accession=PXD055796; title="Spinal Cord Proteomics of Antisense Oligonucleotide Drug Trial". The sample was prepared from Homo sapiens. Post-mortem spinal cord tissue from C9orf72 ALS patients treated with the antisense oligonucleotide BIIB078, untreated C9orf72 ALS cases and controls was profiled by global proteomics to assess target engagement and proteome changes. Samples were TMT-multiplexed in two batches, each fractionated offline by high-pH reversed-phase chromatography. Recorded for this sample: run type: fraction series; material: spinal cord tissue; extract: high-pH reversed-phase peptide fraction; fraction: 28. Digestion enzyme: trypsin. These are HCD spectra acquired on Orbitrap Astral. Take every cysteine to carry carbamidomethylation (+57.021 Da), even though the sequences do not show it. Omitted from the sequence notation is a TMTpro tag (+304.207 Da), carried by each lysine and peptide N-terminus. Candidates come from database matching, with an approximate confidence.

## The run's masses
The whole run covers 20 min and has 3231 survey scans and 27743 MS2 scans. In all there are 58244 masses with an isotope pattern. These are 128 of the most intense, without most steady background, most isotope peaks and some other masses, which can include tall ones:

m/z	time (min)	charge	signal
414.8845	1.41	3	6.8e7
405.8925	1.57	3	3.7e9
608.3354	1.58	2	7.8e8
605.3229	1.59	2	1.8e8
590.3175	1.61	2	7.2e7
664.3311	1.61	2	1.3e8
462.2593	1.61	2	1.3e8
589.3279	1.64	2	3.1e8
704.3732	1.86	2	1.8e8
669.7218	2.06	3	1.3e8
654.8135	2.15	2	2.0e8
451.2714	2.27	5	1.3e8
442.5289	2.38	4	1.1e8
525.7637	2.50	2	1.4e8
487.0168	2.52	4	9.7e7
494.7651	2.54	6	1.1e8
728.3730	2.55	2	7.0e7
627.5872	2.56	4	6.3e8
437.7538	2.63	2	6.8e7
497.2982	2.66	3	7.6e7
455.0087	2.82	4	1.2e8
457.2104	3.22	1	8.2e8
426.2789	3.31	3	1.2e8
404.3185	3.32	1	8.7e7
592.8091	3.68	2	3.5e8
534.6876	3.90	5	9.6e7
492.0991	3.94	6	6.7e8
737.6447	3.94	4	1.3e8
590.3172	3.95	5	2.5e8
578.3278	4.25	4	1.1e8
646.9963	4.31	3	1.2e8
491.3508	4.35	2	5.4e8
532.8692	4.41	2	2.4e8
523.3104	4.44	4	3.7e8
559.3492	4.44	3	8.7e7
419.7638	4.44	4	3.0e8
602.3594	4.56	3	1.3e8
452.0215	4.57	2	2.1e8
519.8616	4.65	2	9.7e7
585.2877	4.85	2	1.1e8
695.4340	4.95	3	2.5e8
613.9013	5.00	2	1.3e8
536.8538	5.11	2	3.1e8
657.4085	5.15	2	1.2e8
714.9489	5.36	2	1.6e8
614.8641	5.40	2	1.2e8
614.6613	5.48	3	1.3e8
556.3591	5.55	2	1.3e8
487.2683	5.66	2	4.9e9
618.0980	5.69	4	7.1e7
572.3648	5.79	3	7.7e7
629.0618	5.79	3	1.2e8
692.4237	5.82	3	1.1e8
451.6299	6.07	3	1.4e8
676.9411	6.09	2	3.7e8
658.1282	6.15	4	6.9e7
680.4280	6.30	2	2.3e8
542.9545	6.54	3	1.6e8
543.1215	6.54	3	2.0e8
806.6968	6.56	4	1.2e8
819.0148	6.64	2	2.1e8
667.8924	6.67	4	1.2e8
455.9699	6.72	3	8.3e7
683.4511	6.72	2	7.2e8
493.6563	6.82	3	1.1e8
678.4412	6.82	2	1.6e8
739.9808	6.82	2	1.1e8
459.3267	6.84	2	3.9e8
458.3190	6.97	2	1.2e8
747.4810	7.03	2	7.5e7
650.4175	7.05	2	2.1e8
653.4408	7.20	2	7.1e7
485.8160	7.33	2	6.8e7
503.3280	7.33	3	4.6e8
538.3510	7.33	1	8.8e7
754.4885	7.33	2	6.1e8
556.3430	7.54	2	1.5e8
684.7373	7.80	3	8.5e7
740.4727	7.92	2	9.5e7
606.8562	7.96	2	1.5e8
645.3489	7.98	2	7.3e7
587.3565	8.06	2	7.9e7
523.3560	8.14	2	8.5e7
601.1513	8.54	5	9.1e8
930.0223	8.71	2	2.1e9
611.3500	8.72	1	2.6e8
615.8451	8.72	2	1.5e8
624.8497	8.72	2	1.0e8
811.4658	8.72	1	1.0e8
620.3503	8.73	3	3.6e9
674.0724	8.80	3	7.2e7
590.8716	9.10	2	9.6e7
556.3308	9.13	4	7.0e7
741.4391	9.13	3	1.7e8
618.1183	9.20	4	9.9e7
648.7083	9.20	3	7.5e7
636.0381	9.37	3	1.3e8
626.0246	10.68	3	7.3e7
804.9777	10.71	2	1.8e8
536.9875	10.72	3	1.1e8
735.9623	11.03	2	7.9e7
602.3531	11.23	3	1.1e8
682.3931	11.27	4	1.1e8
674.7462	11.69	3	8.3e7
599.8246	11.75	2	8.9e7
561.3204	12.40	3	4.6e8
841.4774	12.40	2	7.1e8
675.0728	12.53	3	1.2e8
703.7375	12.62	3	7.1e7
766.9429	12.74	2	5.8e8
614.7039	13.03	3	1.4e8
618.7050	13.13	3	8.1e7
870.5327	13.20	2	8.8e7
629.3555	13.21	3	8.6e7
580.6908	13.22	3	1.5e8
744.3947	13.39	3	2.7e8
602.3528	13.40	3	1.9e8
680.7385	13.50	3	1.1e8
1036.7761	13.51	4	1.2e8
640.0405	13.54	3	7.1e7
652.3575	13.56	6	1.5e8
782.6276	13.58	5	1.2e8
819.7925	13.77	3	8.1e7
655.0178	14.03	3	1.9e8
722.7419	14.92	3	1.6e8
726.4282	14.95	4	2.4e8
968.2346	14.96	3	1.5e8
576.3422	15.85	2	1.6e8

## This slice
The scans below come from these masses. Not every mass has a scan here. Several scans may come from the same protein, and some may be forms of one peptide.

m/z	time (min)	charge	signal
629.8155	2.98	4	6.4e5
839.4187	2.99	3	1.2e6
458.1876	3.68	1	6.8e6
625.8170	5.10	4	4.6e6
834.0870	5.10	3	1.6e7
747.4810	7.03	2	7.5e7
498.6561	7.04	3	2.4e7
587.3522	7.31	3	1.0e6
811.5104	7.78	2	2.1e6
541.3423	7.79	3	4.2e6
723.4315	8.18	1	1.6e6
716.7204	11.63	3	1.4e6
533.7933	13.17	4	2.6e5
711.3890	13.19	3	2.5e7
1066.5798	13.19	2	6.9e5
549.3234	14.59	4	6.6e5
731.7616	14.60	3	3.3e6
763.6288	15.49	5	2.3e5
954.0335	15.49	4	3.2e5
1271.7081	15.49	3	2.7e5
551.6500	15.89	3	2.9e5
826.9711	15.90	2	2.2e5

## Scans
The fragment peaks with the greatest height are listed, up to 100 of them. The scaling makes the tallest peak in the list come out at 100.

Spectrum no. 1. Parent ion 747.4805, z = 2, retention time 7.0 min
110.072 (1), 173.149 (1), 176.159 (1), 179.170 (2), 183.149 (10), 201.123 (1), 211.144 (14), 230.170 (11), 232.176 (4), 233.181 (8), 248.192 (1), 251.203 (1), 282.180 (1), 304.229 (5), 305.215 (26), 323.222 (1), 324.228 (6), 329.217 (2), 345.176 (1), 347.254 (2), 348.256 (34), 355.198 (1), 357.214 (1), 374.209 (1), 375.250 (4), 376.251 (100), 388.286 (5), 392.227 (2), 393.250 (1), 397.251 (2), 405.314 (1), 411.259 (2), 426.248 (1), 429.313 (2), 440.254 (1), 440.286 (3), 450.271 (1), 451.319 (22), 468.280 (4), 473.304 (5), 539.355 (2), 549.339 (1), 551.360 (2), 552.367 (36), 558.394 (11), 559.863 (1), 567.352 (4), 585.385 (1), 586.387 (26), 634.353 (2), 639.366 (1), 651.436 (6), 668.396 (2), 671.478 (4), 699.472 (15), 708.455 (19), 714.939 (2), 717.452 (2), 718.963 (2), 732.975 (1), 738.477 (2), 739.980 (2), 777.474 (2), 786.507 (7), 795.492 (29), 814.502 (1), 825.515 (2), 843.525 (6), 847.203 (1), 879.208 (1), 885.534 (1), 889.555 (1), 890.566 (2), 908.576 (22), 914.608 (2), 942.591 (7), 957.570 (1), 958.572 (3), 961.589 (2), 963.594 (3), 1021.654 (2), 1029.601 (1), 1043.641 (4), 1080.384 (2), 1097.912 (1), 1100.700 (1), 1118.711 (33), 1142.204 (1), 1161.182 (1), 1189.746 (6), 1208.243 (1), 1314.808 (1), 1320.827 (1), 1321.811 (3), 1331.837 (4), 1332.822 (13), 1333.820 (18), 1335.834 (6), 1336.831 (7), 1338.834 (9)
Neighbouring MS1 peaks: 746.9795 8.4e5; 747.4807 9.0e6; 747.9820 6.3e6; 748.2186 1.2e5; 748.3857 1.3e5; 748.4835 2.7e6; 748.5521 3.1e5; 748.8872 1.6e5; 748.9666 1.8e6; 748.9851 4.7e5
Match: APIISGVTK - firm, 99%
Annotated peaks:
451.319: y1
552.367: y2
651.436: y3
708.455: y4
795.492: y5
908.576: y6
1021.654: y7
1118.711: y8
559.863: y8++
376.251: b1
473.304: b2
586.387: b3
699.472: b4
786.507: b5
843.525: b6
942.591: b7
1043.641: b8
777.474: y5-H2O
890.566: y6-H2O
1100.700: y8-H2O
825.515: b6-H2O
348.256: a1
558.394: a3
671.478: a4
738.477: prec-H2O++
183.149: int. PI-CO
201.123: int. IS
211.144: int. PI
324.228: int. PII
345.176: int. SGVT
357.214: int. ISGV
411.259: int. PIIS
468.280: int. PIISG
567.352: int. PIISGV
305.215: intact tag

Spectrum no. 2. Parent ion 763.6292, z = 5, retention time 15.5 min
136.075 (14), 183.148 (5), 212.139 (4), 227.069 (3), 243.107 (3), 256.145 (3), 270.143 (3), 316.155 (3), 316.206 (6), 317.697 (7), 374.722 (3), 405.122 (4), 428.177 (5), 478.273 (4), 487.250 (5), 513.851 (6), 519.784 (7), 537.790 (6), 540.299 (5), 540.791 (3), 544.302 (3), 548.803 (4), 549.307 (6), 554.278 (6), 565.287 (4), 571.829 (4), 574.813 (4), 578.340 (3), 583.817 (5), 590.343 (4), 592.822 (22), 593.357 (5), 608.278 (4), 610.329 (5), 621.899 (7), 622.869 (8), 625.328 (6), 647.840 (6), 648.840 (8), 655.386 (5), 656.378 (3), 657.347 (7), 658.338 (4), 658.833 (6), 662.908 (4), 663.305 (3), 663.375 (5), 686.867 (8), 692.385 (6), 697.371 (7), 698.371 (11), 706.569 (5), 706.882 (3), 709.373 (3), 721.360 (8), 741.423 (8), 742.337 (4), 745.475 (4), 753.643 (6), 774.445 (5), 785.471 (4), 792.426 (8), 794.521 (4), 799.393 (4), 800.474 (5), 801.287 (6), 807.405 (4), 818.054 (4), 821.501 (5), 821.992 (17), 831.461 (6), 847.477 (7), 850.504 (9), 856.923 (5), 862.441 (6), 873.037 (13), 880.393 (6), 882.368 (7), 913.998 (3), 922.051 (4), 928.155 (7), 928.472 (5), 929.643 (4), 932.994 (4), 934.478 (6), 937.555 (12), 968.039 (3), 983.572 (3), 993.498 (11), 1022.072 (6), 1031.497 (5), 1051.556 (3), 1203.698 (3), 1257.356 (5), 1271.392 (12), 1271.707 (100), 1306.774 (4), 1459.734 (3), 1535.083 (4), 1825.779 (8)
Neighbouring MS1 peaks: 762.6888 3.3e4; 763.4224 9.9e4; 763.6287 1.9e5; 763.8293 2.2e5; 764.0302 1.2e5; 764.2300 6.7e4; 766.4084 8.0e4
Match: ATWESNYFGVPLTTVVTPEKPIPIFIER via the M+1 peak - speculative, 35%
Annotated peaks:
774.445: y6
821.992: y11++
922.051: y13++
785.471: y18+++
663.375: b3
792.426: b4
993.498: b6
1459.734: b10
1271.707: prec+++
136.075: Y immonium

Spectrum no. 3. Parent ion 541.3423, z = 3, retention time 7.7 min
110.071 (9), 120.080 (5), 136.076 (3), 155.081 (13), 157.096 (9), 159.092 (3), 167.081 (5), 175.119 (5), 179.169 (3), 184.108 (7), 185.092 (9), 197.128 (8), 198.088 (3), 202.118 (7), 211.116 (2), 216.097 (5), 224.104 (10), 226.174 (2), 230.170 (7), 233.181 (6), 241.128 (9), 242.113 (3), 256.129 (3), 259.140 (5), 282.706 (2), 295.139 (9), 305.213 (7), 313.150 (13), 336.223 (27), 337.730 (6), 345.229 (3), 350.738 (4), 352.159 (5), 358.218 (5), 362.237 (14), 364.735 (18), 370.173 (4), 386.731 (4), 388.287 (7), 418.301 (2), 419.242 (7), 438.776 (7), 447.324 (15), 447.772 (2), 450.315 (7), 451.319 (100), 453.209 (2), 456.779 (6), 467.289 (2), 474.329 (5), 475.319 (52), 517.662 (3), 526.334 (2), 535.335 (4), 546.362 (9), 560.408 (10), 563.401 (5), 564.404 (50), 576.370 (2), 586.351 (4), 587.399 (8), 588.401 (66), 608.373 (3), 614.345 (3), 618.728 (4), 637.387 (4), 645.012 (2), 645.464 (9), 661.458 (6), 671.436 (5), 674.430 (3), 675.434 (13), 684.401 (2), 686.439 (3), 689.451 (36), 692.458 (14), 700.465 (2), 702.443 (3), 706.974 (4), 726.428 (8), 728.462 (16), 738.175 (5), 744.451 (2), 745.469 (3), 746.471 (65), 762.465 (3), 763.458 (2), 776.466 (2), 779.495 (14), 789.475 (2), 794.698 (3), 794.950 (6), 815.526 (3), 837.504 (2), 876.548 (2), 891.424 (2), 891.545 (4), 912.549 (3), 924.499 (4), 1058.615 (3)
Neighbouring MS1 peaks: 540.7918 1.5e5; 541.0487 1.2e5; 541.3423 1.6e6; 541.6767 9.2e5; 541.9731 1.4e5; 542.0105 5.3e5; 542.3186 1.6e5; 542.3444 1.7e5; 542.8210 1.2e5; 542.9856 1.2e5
Match: GLLTGPSQLK - firm, 99%
Annotated peaks:
451.319: y1
564.404: y2
282.706: y2++
692.458: y3
779.495: y4
876.548: y5
438.776: y5++
467.289: y6++
362.237: b1
475.319: b2
588.401: b3
689.451: b4
746.471: b5
1058.615: b8
675.434: y3-NH3
762.465: y4-NH3
671.436: b4-H2O
728.462: b5-H2O
912.549: b7-H2O
447.324: a2
560.408: a3
661.458: a4
535.335: prec-H2O+++
155.081: int. GP
157.096: int. PS-CO
167.081: int. PS-H2O
185.092: int. PS
198.088: int. SQ-H2O
216.097: int. SQ
224.104: int. GPS-H2O
242.113: int. GPS
256.129: int. TGP
295.139: int. PSQ-H2O
313.150: int. PSQ
370.173: int. GPSQ
305.213: intact tag

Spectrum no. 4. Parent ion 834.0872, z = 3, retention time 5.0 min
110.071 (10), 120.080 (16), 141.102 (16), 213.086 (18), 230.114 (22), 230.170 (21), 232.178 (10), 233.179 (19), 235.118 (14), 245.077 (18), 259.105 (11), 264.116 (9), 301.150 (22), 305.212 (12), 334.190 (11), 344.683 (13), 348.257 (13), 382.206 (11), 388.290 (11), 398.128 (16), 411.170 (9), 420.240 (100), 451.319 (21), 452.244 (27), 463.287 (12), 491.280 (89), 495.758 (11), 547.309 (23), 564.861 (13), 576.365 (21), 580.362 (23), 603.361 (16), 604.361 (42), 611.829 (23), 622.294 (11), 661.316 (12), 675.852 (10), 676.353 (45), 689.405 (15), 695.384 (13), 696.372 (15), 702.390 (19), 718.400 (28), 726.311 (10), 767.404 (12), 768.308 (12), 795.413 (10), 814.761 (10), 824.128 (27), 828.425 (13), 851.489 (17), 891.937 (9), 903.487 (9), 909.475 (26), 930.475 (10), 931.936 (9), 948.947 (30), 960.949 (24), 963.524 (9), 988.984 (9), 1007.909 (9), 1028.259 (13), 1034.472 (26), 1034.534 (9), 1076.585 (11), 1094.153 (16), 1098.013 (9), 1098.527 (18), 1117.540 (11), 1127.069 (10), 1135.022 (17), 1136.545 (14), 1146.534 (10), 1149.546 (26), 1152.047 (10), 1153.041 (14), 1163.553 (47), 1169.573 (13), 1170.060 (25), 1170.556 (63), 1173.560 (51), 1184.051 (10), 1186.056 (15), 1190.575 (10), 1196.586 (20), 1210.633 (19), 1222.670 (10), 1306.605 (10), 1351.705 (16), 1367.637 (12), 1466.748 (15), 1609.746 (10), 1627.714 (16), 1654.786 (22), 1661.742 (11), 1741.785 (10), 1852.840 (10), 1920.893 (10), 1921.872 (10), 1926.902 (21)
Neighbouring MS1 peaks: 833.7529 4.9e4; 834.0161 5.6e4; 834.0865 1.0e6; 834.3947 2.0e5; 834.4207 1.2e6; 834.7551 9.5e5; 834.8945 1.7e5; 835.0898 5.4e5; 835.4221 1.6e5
Match: DAINQGMDEELERDEK - firm, 99%
Annotated peaks:
451.319: y1
580.362: y2
695.384: y3
851.489: y4
547.309: y6++
1222.670: y7
611.829: y7++
1351.705: y8
676.353: y8++
1466.748: y9
1654.786: y11
891.937: y12++
948.947: y13++
420.240: b1
491.280: b2
604.361: b3
718.400: b4
903.487: b6
1034.534: b7
1149.546: b8
1920.893: b14
960.949: b14++
963.524: y5-NH3
1076.585: y6-NH3
463.287: a2
576.365: a3
828.425: prec-NH3+++
305.212: intact tag

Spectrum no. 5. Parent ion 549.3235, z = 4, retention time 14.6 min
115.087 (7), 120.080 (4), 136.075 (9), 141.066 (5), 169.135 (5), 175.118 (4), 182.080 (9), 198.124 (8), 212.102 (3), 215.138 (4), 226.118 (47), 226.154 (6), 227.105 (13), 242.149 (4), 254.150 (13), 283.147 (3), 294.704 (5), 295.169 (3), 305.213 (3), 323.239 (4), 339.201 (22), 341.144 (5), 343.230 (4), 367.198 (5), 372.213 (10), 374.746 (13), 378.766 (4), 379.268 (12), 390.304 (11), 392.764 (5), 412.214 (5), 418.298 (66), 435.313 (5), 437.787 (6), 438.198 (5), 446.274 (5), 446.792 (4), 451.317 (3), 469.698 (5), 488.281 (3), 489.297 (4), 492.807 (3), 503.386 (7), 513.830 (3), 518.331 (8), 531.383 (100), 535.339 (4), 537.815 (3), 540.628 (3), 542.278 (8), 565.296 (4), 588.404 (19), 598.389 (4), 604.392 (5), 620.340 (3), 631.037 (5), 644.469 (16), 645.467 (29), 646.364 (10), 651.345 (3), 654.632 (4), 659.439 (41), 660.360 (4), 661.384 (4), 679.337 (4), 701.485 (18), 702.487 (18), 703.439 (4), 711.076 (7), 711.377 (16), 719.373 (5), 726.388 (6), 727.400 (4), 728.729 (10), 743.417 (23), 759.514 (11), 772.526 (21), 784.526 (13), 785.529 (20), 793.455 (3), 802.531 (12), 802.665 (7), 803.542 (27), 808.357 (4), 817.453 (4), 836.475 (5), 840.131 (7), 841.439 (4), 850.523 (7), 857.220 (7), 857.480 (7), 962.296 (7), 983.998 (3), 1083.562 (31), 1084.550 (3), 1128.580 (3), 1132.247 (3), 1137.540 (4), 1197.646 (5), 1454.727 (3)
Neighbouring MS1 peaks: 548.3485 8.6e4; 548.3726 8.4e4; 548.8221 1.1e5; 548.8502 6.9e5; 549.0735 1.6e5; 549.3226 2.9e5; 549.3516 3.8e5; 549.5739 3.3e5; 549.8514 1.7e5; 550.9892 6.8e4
Match: LIQIPQLPENPPNFLR via the M+1 peak - firm, 99%
Annotated peaks:
175.118: y1
646.364: y5
743.417: y6
372.213: y6++
1083.562: y9
542.278: y9++
711.377: y12++
418.298: b1
531.383: b2
659.439: b3
772.526: b4
726.388: y6-NH3
390.304: a1
503.386: a2
339.201: int. QIP
341.144: int. PEN
438.198: int. PENP
565.296: int. PQLPE
679.337: int. PQLPEN
120.080: F immonium
305.213: intact tag

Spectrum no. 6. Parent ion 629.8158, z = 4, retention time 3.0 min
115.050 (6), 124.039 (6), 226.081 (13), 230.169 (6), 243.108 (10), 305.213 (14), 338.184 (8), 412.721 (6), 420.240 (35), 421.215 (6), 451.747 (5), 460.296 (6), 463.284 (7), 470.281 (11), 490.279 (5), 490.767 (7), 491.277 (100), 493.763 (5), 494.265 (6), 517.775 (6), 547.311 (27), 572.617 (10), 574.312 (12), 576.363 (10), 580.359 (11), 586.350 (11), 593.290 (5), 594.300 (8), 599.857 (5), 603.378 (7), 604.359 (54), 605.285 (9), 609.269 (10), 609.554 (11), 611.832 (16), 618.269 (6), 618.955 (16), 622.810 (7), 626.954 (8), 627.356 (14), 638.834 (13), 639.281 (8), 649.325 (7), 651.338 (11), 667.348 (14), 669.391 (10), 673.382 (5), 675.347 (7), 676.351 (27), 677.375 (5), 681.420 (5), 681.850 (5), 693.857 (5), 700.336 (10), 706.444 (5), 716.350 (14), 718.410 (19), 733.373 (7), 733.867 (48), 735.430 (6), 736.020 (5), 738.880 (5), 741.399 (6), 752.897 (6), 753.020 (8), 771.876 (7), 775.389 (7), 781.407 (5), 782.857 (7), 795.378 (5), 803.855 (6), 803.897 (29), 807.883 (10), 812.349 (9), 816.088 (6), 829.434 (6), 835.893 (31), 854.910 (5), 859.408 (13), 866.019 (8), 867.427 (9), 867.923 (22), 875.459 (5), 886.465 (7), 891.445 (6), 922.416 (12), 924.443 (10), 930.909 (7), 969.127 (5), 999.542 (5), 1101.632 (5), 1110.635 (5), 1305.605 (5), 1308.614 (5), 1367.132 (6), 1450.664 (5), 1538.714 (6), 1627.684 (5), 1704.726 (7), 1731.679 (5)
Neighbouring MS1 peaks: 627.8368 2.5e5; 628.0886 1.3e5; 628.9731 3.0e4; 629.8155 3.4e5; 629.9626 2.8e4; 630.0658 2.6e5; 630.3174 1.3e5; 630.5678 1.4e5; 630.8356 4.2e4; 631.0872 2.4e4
Compared with scan 4, the neutral mass is about 15.99 Da heavier. Recurring here: scan 4's b1, b2, b3, b4, y2, y6++, y7++ and y8++.
Match: DAINQGM(ox)DEELERDEK - firm, 99%
Annotated peaks:
580.359: y2
490.767: y5++
547.311: y6++
611.832: y7++
676.351: y8++
733.867: y9++
835.893: y11++
420.240: b1
491.277: b2
604.359: b3
718.410: b4
677.375: y3-H2O
667.348: y8-H2O++
803.897: y11-CH4SO++
586.350: b3-H2O
829.434: b5-NH3
886.465: b6-NH3
463.284: a2
576.363: a3
243.108: int. NQ
305.213: intact tag

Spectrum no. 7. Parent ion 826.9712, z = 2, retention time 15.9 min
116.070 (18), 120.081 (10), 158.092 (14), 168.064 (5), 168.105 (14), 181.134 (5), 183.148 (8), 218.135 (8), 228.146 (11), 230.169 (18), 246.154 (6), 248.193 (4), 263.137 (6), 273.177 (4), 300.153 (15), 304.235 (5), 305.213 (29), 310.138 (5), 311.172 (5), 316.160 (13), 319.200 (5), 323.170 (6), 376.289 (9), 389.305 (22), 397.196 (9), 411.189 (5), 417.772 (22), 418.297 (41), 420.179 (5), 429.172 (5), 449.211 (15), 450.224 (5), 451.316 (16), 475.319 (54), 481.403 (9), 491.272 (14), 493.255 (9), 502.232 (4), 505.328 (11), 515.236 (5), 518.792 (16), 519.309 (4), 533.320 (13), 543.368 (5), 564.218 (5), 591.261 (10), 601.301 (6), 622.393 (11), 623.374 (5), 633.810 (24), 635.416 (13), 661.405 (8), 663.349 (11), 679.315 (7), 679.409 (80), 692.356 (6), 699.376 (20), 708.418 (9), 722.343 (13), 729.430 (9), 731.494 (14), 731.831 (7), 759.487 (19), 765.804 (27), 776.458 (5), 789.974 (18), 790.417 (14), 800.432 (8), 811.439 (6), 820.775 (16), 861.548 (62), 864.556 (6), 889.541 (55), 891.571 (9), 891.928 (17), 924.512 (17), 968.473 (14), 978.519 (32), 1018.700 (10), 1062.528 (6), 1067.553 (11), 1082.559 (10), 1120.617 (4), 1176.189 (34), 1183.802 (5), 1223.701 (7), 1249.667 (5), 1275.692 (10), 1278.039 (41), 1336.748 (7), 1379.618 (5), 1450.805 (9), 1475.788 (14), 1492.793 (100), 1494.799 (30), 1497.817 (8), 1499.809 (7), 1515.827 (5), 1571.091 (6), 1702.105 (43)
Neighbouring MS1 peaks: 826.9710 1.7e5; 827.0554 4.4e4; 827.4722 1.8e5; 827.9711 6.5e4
Match: VEMFLGELLAAR - good, 90%
Annotated peaks:
246.154: y2
543.368: y5
729.430: y7
1120.617: y10
1249.667: y11
533.320: b2
811.439: b4
924.512: b5
1336.748: b9
158.092: y1-NH3
228.146: y2-H2O
376.289: a1
505.328: a2
120.081: F immonium
305.213: intact tag

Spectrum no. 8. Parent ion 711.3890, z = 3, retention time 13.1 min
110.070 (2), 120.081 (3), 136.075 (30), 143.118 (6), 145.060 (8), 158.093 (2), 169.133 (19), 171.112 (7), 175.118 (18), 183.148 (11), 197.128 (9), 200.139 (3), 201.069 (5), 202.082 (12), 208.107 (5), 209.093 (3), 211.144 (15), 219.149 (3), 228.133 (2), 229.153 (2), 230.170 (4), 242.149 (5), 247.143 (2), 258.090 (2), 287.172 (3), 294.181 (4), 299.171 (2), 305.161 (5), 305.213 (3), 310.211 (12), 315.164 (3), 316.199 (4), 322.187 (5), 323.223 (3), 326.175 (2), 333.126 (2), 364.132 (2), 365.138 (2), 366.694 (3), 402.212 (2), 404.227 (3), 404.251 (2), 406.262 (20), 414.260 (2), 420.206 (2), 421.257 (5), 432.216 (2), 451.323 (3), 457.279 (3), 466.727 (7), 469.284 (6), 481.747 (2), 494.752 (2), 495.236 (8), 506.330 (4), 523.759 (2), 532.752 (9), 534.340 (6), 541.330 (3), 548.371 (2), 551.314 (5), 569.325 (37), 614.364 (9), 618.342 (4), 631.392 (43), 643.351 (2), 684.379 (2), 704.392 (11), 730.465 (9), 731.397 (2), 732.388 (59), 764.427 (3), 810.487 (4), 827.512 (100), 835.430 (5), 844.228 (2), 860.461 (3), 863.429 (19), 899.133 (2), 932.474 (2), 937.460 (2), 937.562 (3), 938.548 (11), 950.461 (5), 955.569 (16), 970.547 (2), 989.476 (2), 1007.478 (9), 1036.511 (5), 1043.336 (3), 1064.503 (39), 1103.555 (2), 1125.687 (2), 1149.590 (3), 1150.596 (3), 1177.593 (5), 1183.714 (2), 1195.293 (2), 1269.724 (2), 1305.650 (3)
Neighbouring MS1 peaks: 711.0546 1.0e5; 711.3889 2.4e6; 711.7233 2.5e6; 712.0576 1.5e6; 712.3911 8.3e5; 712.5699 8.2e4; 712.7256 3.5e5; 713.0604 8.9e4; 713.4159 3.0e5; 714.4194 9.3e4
Match: TYYMSGGLQPVPIVFR - firm, 99%
Annotated peaks:
175.118: y1
322.187: y2
421.257: y3
534.340: y4
631.392: y5
316.199: y5++
730.465: y6
827.512: y7
414.260: y7++
955.569: y8
1125.687: y10
1269.724: y12
406.262: b1
569.325: b2
732.388: b3
863.429: b4
950.461: b5
1007.478: b6
1064.503: b7
1177.593: b8
1305.650: b9
158.093: y1-NH3
305.161: y2-NH3
404.227: y3-NH3
614.364: y5-NH3
810.487: y7-NH3
938.548: y8-NH3
551.314: b2-H2O
989.476: b6-H2O
541.330: a2
704.392: a3
835.430: a4
1036.511: a7
1149.590: a8
143.118: int. GL-CO
145.060: int. SG
169.133: int. PV-CO
171.112: int. GL
183.148: int. PI-CO
197.128: int. PV
202.082: int. SGG
211.144: int. PI
219.149: int. VF-CO
228.133: int. GGL
242.149: int. LQ
247.143: int. VF
294.181: int. PVP
299.171: int. GLQ
310.211: int. VPI
315.164: int. SGGL
457.279: int. PIVF
506.330: int. PVPIV
120.081: F immonium
136.075: Y immonium
305.213: intact tag
1150.596: a8 iso1

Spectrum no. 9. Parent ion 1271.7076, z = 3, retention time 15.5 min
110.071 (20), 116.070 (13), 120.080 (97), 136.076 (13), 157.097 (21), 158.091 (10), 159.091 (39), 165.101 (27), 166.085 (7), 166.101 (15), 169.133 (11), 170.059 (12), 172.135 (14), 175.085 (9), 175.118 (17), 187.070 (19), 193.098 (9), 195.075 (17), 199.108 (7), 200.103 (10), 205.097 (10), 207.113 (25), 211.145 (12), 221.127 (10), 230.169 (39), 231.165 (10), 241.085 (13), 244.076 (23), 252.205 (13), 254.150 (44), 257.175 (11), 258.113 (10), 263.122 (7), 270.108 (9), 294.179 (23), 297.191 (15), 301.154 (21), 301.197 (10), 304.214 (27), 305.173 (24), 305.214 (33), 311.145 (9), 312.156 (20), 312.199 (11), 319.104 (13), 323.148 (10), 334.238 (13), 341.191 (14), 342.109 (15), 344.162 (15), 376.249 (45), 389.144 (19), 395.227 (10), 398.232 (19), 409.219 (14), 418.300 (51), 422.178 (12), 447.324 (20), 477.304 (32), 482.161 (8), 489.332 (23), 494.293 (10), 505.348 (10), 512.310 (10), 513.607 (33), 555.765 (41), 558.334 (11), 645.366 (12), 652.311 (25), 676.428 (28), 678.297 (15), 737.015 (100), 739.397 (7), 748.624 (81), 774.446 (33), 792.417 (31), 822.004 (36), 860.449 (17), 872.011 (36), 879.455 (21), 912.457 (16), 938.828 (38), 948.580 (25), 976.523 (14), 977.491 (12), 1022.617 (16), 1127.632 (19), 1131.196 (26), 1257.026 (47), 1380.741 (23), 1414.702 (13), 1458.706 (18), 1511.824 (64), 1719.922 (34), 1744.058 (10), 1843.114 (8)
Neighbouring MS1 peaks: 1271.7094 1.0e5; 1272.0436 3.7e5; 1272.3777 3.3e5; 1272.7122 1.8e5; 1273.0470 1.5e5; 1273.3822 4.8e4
Match: ATWESNYFGVPLTTVVTPEKPIPIFIER - good, 90%
Annotated peaks:
175.118: y1
774.446: y6
822.004: y11++
1744.058: y12
1843.114: y13
376.249: b1
477.304: b2
792.417: b4
879.455: b5
158.091: y1-NH3
645.366: b3-H2O
1511.824: b22-NH3++
254.150: int. GVP
512.310: int. PLTTV
120.080: F immonium
136.076: Y immonium
159.091: W immonium
305.214: intact tag

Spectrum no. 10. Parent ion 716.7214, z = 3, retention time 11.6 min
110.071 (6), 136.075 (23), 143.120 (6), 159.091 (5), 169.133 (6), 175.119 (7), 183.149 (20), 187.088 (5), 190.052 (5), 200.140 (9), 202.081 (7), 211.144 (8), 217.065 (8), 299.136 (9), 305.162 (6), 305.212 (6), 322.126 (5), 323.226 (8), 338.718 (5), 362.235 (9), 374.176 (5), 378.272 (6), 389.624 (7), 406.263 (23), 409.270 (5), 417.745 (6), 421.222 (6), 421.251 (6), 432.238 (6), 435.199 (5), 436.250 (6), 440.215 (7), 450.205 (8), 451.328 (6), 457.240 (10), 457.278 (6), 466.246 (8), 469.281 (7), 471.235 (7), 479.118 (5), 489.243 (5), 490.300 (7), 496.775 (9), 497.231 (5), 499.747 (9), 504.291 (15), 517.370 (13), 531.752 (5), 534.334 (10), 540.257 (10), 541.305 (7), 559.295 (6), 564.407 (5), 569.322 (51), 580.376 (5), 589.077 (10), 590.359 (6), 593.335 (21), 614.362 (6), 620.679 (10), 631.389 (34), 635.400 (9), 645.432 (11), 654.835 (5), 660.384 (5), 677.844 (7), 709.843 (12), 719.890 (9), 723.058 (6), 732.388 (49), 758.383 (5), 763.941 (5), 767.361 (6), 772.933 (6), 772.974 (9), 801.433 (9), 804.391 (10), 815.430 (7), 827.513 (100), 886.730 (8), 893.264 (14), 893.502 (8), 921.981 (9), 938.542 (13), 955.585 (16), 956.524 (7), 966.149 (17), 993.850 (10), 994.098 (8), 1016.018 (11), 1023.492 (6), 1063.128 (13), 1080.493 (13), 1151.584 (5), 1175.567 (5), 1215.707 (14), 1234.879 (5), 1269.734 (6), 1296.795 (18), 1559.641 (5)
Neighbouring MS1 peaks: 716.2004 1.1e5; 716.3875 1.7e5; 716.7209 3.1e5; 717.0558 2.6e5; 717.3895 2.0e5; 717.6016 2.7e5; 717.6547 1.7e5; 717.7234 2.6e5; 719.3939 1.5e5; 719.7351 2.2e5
Relative to scan 8, the neutral mass is about 16.00 Da heavier. The peaks in common include scan 8's b3, y1, y3, y4, y5, y7, y8 and y12. Shifted by that mass: that scan's b6 to 1023.492, b7 to 1080.493.
Match: TYYM(ox)SGGLQPVPIVFR - firm, 99%
Annotated peaks:
175.119: y1
421.251: y3
534.334: y4
631.389: y5
827.513: y7
955.585: y8
1269.734: y12
406.263: b1
569.322: b2
732.388: b3
1023.492: b6
1080.493: b7
305.162: y2-NH3
614.362: y5-NH3
938.542: y8-NH3
815.430: b4-CH4SO
1175.567: b8-H2O
378.272: a1
202.081: int. SGG
457.278: int. PIVF
136.075: Y immonium
305.212: intact tag

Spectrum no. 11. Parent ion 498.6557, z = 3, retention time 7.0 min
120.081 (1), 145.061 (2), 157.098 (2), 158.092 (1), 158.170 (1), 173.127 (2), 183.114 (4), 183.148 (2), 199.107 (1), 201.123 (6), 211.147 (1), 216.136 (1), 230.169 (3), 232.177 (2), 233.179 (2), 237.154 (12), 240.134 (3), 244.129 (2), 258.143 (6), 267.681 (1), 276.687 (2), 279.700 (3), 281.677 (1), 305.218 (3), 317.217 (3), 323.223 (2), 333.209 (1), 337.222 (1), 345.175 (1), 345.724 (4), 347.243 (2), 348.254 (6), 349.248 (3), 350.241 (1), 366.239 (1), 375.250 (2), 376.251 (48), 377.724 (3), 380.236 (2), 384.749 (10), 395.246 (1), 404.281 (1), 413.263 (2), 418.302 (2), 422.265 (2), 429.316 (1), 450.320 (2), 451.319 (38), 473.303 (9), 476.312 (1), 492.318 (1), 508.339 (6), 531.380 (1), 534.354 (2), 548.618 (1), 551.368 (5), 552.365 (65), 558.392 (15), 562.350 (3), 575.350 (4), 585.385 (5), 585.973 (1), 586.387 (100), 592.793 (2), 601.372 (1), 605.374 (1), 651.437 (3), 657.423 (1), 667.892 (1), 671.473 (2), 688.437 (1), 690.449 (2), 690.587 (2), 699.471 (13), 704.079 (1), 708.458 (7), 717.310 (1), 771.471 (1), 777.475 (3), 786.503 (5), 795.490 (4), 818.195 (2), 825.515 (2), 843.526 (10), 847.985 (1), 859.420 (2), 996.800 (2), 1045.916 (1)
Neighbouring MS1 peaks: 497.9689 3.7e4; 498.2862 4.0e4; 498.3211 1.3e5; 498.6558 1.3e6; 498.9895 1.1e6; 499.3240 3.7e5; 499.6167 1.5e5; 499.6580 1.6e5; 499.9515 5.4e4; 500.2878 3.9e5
The same neutral mass as scan 1, at another charge and at about the same time. The peaks in common include that scan's b4, b5, b6, y1, y2, y3, y4 and y5.
Match: APIISGVTK - firm, 99%
Annotated peaks:
451.319: y1
552.365: y2
276.687: y2++
651.437: y3
708.458: y4
795.490: y5
376.251: b1
473.303: b2
586.387: b3
699.471: b4
786.503: b5
843.526: b6
534.354: y2-H2O
267.681: y2-H2O++
317.217: y3-H2O++
690.449: y4-H2O
345.724: y4-H2O++
777.475: y5-H2O
825.515: b6-H2O
348.254: a1
558.392: a3
671.473: a4
145.061: int. SG
157.098: int. GV
173.127: int. IS-CO
183.114: int. IS-H2O
201.123: int. IS
240.134: int. ISG-H2O
244.129: int. SGV
258.143: int. ISG
345.175: int. SGVT

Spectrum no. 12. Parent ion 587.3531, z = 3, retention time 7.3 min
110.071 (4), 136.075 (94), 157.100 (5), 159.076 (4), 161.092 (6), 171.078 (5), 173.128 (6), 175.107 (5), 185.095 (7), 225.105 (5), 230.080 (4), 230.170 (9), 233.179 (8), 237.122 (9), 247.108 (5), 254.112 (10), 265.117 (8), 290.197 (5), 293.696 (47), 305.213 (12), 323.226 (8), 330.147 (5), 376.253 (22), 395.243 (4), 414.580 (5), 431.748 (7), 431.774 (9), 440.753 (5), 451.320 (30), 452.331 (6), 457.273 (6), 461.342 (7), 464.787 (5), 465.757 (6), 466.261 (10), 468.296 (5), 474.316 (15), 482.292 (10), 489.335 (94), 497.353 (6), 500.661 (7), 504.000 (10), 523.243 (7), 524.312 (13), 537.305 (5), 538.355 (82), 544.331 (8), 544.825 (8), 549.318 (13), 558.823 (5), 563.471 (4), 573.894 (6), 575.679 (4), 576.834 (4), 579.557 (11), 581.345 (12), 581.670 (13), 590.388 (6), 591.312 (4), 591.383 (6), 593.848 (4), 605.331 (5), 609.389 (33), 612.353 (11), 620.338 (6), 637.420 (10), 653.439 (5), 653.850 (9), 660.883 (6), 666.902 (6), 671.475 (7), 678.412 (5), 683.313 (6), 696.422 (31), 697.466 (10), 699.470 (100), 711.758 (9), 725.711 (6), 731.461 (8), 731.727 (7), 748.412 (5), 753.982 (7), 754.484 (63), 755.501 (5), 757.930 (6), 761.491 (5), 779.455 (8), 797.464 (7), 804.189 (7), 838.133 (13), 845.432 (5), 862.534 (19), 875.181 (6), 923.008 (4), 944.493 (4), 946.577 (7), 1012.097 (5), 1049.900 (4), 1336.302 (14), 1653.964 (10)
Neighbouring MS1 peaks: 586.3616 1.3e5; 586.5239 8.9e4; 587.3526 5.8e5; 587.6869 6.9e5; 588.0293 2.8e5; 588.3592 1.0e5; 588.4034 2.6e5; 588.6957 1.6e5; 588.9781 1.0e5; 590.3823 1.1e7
Match: ALPIYTTSASK - firm, 99%
Annotated peaks:
451.320: y1
538.355: y2
609.389: y3
696.422: y4
797.464: y5
376.253: b1
489.335: b2
699.470: b4
862.534: b5
591.383: y3-H2O
678.412: y4-H2O
779.455: y5-H2O
440.753: y6-H2O++
461.342: a2
671.475: a4
581.345: prec-H2O+++
581.670: prec-NH3+++
159.076: int. SA
237.122: int. YT-CO
247.108: int. YT-H2O
265.117: int. YT
136.075: Y immonium
305.213: intact tag

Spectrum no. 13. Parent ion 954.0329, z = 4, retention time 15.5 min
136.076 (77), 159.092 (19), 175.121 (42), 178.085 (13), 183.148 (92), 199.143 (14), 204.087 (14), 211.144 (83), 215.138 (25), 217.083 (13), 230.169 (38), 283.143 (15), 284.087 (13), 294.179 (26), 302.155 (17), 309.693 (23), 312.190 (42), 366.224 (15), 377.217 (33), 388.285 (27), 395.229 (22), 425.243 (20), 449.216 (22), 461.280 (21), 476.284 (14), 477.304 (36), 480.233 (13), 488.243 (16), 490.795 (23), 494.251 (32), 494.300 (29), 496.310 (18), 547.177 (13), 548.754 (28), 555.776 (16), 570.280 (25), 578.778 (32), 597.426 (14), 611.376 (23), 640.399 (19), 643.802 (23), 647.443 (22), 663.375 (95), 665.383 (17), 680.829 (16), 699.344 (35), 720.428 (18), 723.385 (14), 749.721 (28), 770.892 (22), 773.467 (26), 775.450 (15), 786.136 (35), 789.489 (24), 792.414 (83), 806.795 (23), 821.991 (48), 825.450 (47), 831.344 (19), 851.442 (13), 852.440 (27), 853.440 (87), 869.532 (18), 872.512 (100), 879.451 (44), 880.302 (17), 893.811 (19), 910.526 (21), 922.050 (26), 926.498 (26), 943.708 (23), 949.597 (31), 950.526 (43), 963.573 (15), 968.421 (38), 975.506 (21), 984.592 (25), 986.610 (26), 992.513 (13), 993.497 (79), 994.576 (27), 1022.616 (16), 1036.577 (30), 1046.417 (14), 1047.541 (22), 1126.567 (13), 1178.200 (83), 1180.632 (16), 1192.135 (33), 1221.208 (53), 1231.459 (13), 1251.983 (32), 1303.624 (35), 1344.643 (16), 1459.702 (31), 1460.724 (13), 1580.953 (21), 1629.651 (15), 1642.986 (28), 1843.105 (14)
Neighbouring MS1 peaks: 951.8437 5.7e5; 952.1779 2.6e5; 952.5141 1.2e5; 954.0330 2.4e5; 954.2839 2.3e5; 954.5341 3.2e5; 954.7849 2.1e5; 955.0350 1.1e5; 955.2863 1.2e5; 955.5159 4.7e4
The same neutral mass as scan 9, at another charge and at about the same time. The peaks in common include that scan's b2, b4, b5, y1, y11++ and y13.
Match: ATWESNYFGVPLTTVVTPEKPIPIFIER - good, 90%
Annotated peaks:
175.121: y1
984.592: y8
773.467: y10++
1642.986: y11
821.991: y11++
872.512: y12++
1843.105: y13
922.050: y13++
477.304: b2
663.375: b3
792.414: b4
879.451: b5
993.497: b6
1303.624: b8
1459.702: b10
869.532: y7-H2O
294.179: int. PLT-H2O
312.190: int. PLT
611.376: int. PLTTVV
136.076: Y immonium
159.092: W immonium

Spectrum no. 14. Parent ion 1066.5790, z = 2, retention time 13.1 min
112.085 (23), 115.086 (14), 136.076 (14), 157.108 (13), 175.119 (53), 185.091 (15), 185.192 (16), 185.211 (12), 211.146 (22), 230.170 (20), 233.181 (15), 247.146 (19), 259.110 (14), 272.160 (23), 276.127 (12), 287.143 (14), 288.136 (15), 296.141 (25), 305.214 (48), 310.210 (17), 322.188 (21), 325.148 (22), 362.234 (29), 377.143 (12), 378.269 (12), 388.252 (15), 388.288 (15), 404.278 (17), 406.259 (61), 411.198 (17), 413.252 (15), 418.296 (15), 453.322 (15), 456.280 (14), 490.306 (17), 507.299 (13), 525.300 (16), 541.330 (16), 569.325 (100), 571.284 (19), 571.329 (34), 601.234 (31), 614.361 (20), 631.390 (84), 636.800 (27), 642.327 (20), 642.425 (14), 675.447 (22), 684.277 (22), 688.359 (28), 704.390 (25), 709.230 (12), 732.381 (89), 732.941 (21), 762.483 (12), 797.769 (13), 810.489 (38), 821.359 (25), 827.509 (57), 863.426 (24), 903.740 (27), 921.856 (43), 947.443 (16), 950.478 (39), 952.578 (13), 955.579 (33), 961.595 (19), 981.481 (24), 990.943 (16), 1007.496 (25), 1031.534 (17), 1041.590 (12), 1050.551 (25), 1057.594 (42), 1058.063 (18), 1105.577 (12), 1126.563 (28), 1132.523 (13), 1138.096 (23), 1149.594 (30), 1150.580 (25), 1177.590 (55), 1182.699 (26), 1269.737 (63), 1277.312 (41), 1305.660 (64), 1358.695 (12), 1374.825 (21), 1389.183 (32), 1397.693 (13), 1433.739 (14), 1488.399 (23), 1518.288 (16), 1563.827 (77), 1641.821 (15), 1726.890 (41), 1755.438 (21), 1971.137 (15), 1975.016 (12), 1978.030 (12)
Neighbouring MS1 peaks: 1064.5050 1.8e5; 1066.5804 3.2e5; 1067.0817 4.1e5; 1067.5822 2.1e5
Same neutral mass as scan 8, at another charge and at about the same time. The peaks in common include scan 8's b8, b9, y1, y2, y5, y7, y8 and y12.
Match: TYYMSGGLQPVPIVFR - firm, 99%
Annotated peaks:
175.119: y1
322.188: y2
631.390: y5
827.509: y7
955.579: y8
1182.699: y11
1269.737: y12
1563.827: y14
1726.890: y15
406.259: b1
569.325: b2
732.381: b3
863.426: b4
950.478: b5
1007.496: b6
1177.590: b8
1305.660: b9
157.108: y1-H2O
614.361: y5-NH3
810.489: y7-NH3
378.269: a1
541.330: a2
704.390: a3
1149.594: a8
1057.594: prec-H2O++
1058.063: prec-NH3++
211.146: int. PI
247.146: int. VF
310.210: int. VPI
112.085: R-NH3 immonium
136.076: Y immonium
305.214: intact tag

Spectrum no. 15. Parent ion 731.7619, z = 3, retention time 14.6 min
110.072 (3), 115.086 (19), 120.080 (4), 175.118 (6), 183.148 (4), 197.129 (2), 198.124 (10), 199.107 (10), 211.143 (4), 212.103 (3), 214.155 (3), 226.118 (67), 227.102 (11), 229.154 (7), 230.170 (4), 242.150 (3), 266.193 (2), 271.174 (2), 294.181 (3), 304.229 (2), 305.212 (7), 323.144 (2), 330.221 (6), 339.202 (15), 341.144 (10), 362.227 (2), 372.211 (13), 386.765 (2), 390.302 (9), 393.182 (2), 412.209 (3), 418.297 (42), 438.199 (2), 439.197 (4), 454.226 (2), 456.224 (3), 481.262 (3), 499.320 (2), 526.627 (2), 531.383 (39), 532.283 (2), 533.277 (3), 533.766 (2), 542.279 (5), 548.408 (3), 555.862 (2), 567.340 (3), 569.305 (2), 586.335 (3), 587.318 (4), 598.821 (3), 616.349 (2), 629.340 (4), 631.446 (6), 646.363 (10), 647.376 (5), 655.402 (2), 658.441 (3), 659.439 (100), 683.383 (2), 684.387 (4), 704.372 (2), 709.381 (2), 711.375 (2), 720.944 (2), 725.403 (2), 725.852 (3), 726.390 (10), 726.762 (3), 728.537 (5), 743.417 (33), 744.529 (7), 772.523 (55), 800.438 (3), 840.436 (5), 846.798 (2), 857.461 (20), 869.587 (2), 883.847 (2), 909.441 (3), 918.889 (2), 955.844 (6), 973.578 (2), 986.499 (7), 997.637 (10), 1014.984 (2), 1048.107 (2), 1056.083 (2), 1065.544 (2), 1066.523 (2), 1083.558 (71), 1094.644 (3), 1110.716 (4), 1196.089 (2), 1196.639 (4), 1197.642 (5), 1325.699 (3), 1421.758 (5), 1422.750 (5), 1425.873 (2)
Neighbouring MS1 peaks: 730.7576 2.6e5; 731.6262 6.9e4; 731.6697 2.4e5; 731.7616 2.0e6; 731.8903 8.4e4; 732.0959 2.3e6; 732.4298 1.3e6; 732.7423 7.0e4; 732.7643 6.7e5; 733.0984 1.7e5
Match: LIQIPQLPENPPNFLR - firm, 99%
Annotated peaks:
175.118: y1
646.363: y5
743.417: y6
372.211: y6++
857.461: y7
986.499: y8
1083.558: y9
542.279: y9++
1196.639: y10
598.821: y10++
1421.758: y12
711.375: y12++
418.297: b1
531.383: b2
659.439: b3
772.523: b4
869.587: b5
997.637: b6
1110.716: b7
271.174: y2-NH3
532.283: y4-NH3
629.340: y5-NH3
726.390: y6-NH3
840.436: y7-NH3
1065.544: y9-H2O
1066.523: y9-NH3
533.277: y9-H2O++
533.766: y9-NH3++
390.302: a1
631.446: a3
744.529: a4
183.148: int. IP-CO
198.124: int. PQ-CO
199.107: int. PE-CO
211.143: int. IP
212.103: int. NP
214.155: int. IQ-CO
226.118: int. PQ
227.102: int. PE
242.150: int. IQ
339.202: int. QIP
341.144: int. PEN
438.199: int. PENP
454.226: int. LPEN
456.224: int. PPNF
569.305: int. PPNFL
120.080: F immonium
305.212: intact tag
1197.642: y10 iso1
1422.750: y12 iso1

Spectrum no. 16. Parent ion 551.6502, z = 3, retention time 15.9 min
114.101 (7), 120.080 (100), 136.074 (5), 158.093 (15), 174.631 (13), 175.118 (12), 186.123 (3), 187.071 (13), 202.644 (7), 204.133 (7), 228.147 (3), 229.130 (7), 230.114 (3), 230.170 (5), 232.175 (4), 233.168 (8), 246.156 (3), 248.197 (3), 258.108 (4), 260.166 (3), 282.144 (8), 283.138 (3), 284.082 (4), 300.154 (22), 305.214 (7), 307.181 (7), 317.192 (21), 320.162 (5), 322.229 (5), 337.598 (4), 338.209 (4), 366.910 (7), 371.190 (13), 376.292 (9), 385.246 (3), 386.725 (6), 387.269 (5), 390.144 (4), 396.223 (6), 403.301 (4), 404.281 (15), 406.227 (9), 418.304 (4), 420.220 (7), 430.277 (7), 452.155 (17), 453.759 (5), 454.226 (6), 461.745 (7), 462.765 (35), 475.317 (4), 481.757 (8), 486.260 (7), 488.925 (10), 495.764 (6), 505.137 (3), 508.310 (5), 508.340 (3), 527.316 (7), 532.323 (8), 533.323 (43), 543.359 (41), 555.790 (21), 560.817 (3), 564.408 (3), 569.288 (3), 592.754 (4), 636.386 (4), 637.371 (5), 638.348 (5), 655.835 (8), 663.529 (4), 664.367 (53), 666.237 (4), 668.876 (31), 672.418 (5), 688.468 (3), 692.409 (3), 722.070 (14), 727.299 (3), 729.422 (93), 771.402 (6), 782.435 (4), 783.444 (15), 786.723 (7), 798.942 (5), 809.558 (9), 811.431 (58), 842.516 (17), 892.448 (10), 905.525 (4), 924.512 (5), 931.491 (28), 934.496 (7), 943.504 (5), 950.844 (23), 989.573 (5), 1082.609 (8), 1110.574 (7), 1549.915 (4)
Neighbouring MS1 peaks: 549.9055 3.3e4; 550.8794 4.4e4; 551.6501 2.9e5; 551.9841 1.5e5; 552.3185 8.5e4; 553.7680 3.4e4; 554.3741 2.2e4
Same neutral mass as scan 7, at another charge and at about the same time. The peaks in common include that scan's b2, b4, b5, y2, y5 and y7.
Match: VEMFLGELLAAR - firm, 99%
Annotated peaks:
175.118: y1
246.156: y2
317.192: y3
430.277: y4
543.359: y5
729.422: y7
842.516: y8
989.573: y9
560.817: y10++
404.281: b1
533.323: b2
664.367: b3
811.431: b4
924.512: b5
1110.574: b7
158.093: y1-NH3
229.130: y2-NH3
376.292: a1
187.071: int. GE
282.144: int. LGE-H2O
300.154: int. LGE
120.080: F immonium
305.214: intact tag

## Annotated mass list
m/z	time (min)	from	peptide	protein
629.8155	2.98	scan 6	DAINQGM(ox)DEELERDEK	PDHB
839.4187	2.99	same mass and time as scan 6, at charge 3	DAINQGM(ox)DEELERDEK	PDHB
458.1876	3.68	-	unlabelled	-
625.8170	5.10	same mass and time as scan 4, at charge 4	DAINQGMDEELERDEK	PDHB
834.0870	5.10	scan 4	DAINQGMDEELERDEK	PDHB
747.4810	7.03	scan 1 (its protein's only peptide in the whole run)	APIISGVTK	TPPP (rests on one peptide)
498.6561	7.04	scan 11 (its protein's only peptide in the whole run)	APIISGVTK	TPPP (rests on one peptide)
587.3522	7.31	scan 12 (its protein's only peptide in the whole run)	ALPIYTTSASK	ZDHHC20 (rests on one peptide)
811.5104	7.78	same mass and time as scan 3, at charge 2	GLLTGPSQLK	PGM5
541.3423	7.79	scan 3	GLLTGPSQLK	PGM5
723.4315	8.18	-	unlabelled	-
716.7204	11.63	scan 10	TYYM(ox)SGGLQPVPIVFR	PDHB
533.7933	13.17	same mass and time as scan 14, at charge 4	TYYMSGGLQPVPIVFR	PDHB
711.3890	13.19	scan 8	TYYMSGGLQPVPIVFR	PDHB
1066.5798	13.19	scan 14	TYYMSGGLQPVPIVFR	PDHB
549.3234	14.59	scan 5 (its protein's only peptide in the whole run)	LIQIPQLPENPPNFLR via the M+1 peak	HIP1 (rests on one peptide)
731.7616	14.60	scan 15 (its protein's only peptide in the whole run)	LIQIPQLPENPPNFLR	HIP1 (rests on one peptide)
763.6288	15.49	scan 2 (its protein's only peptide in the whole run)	ATWESNYFGVPLTTVVTPEKPIPIFIER via the M+1 peak (only a guess)	ARHGAP35, if the peptide is right (rests on one peptide)
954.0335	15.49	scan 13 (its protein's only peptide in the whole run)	ATWESNYFGVPLTTVVTPEKPIPIFIER	ARHGAP35 (rests on one peptide)
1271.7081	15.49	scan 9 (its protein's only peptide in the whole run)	ATWESNYFGVPLTTVVTPEKPIPIFIER	ARHGAP35 (rests on one peptide)
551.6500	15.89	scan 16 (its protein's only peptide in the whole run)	VEMFLGELLAAR	SYNE1 (rests on one peptide)
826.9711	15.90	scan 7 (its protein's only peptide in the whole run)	VEMFLGELLAAR	SYNE1 (rests on one peptide)

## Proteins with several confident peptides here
- Scans 4, 6, 8, 10 and 14: 2 peptides of Pyruvate dehydrogenase E1 component subunit beta, mitochondrial (PDHB, P11177). These scans cover residues 37-52 and 130-145 of its 359 residues.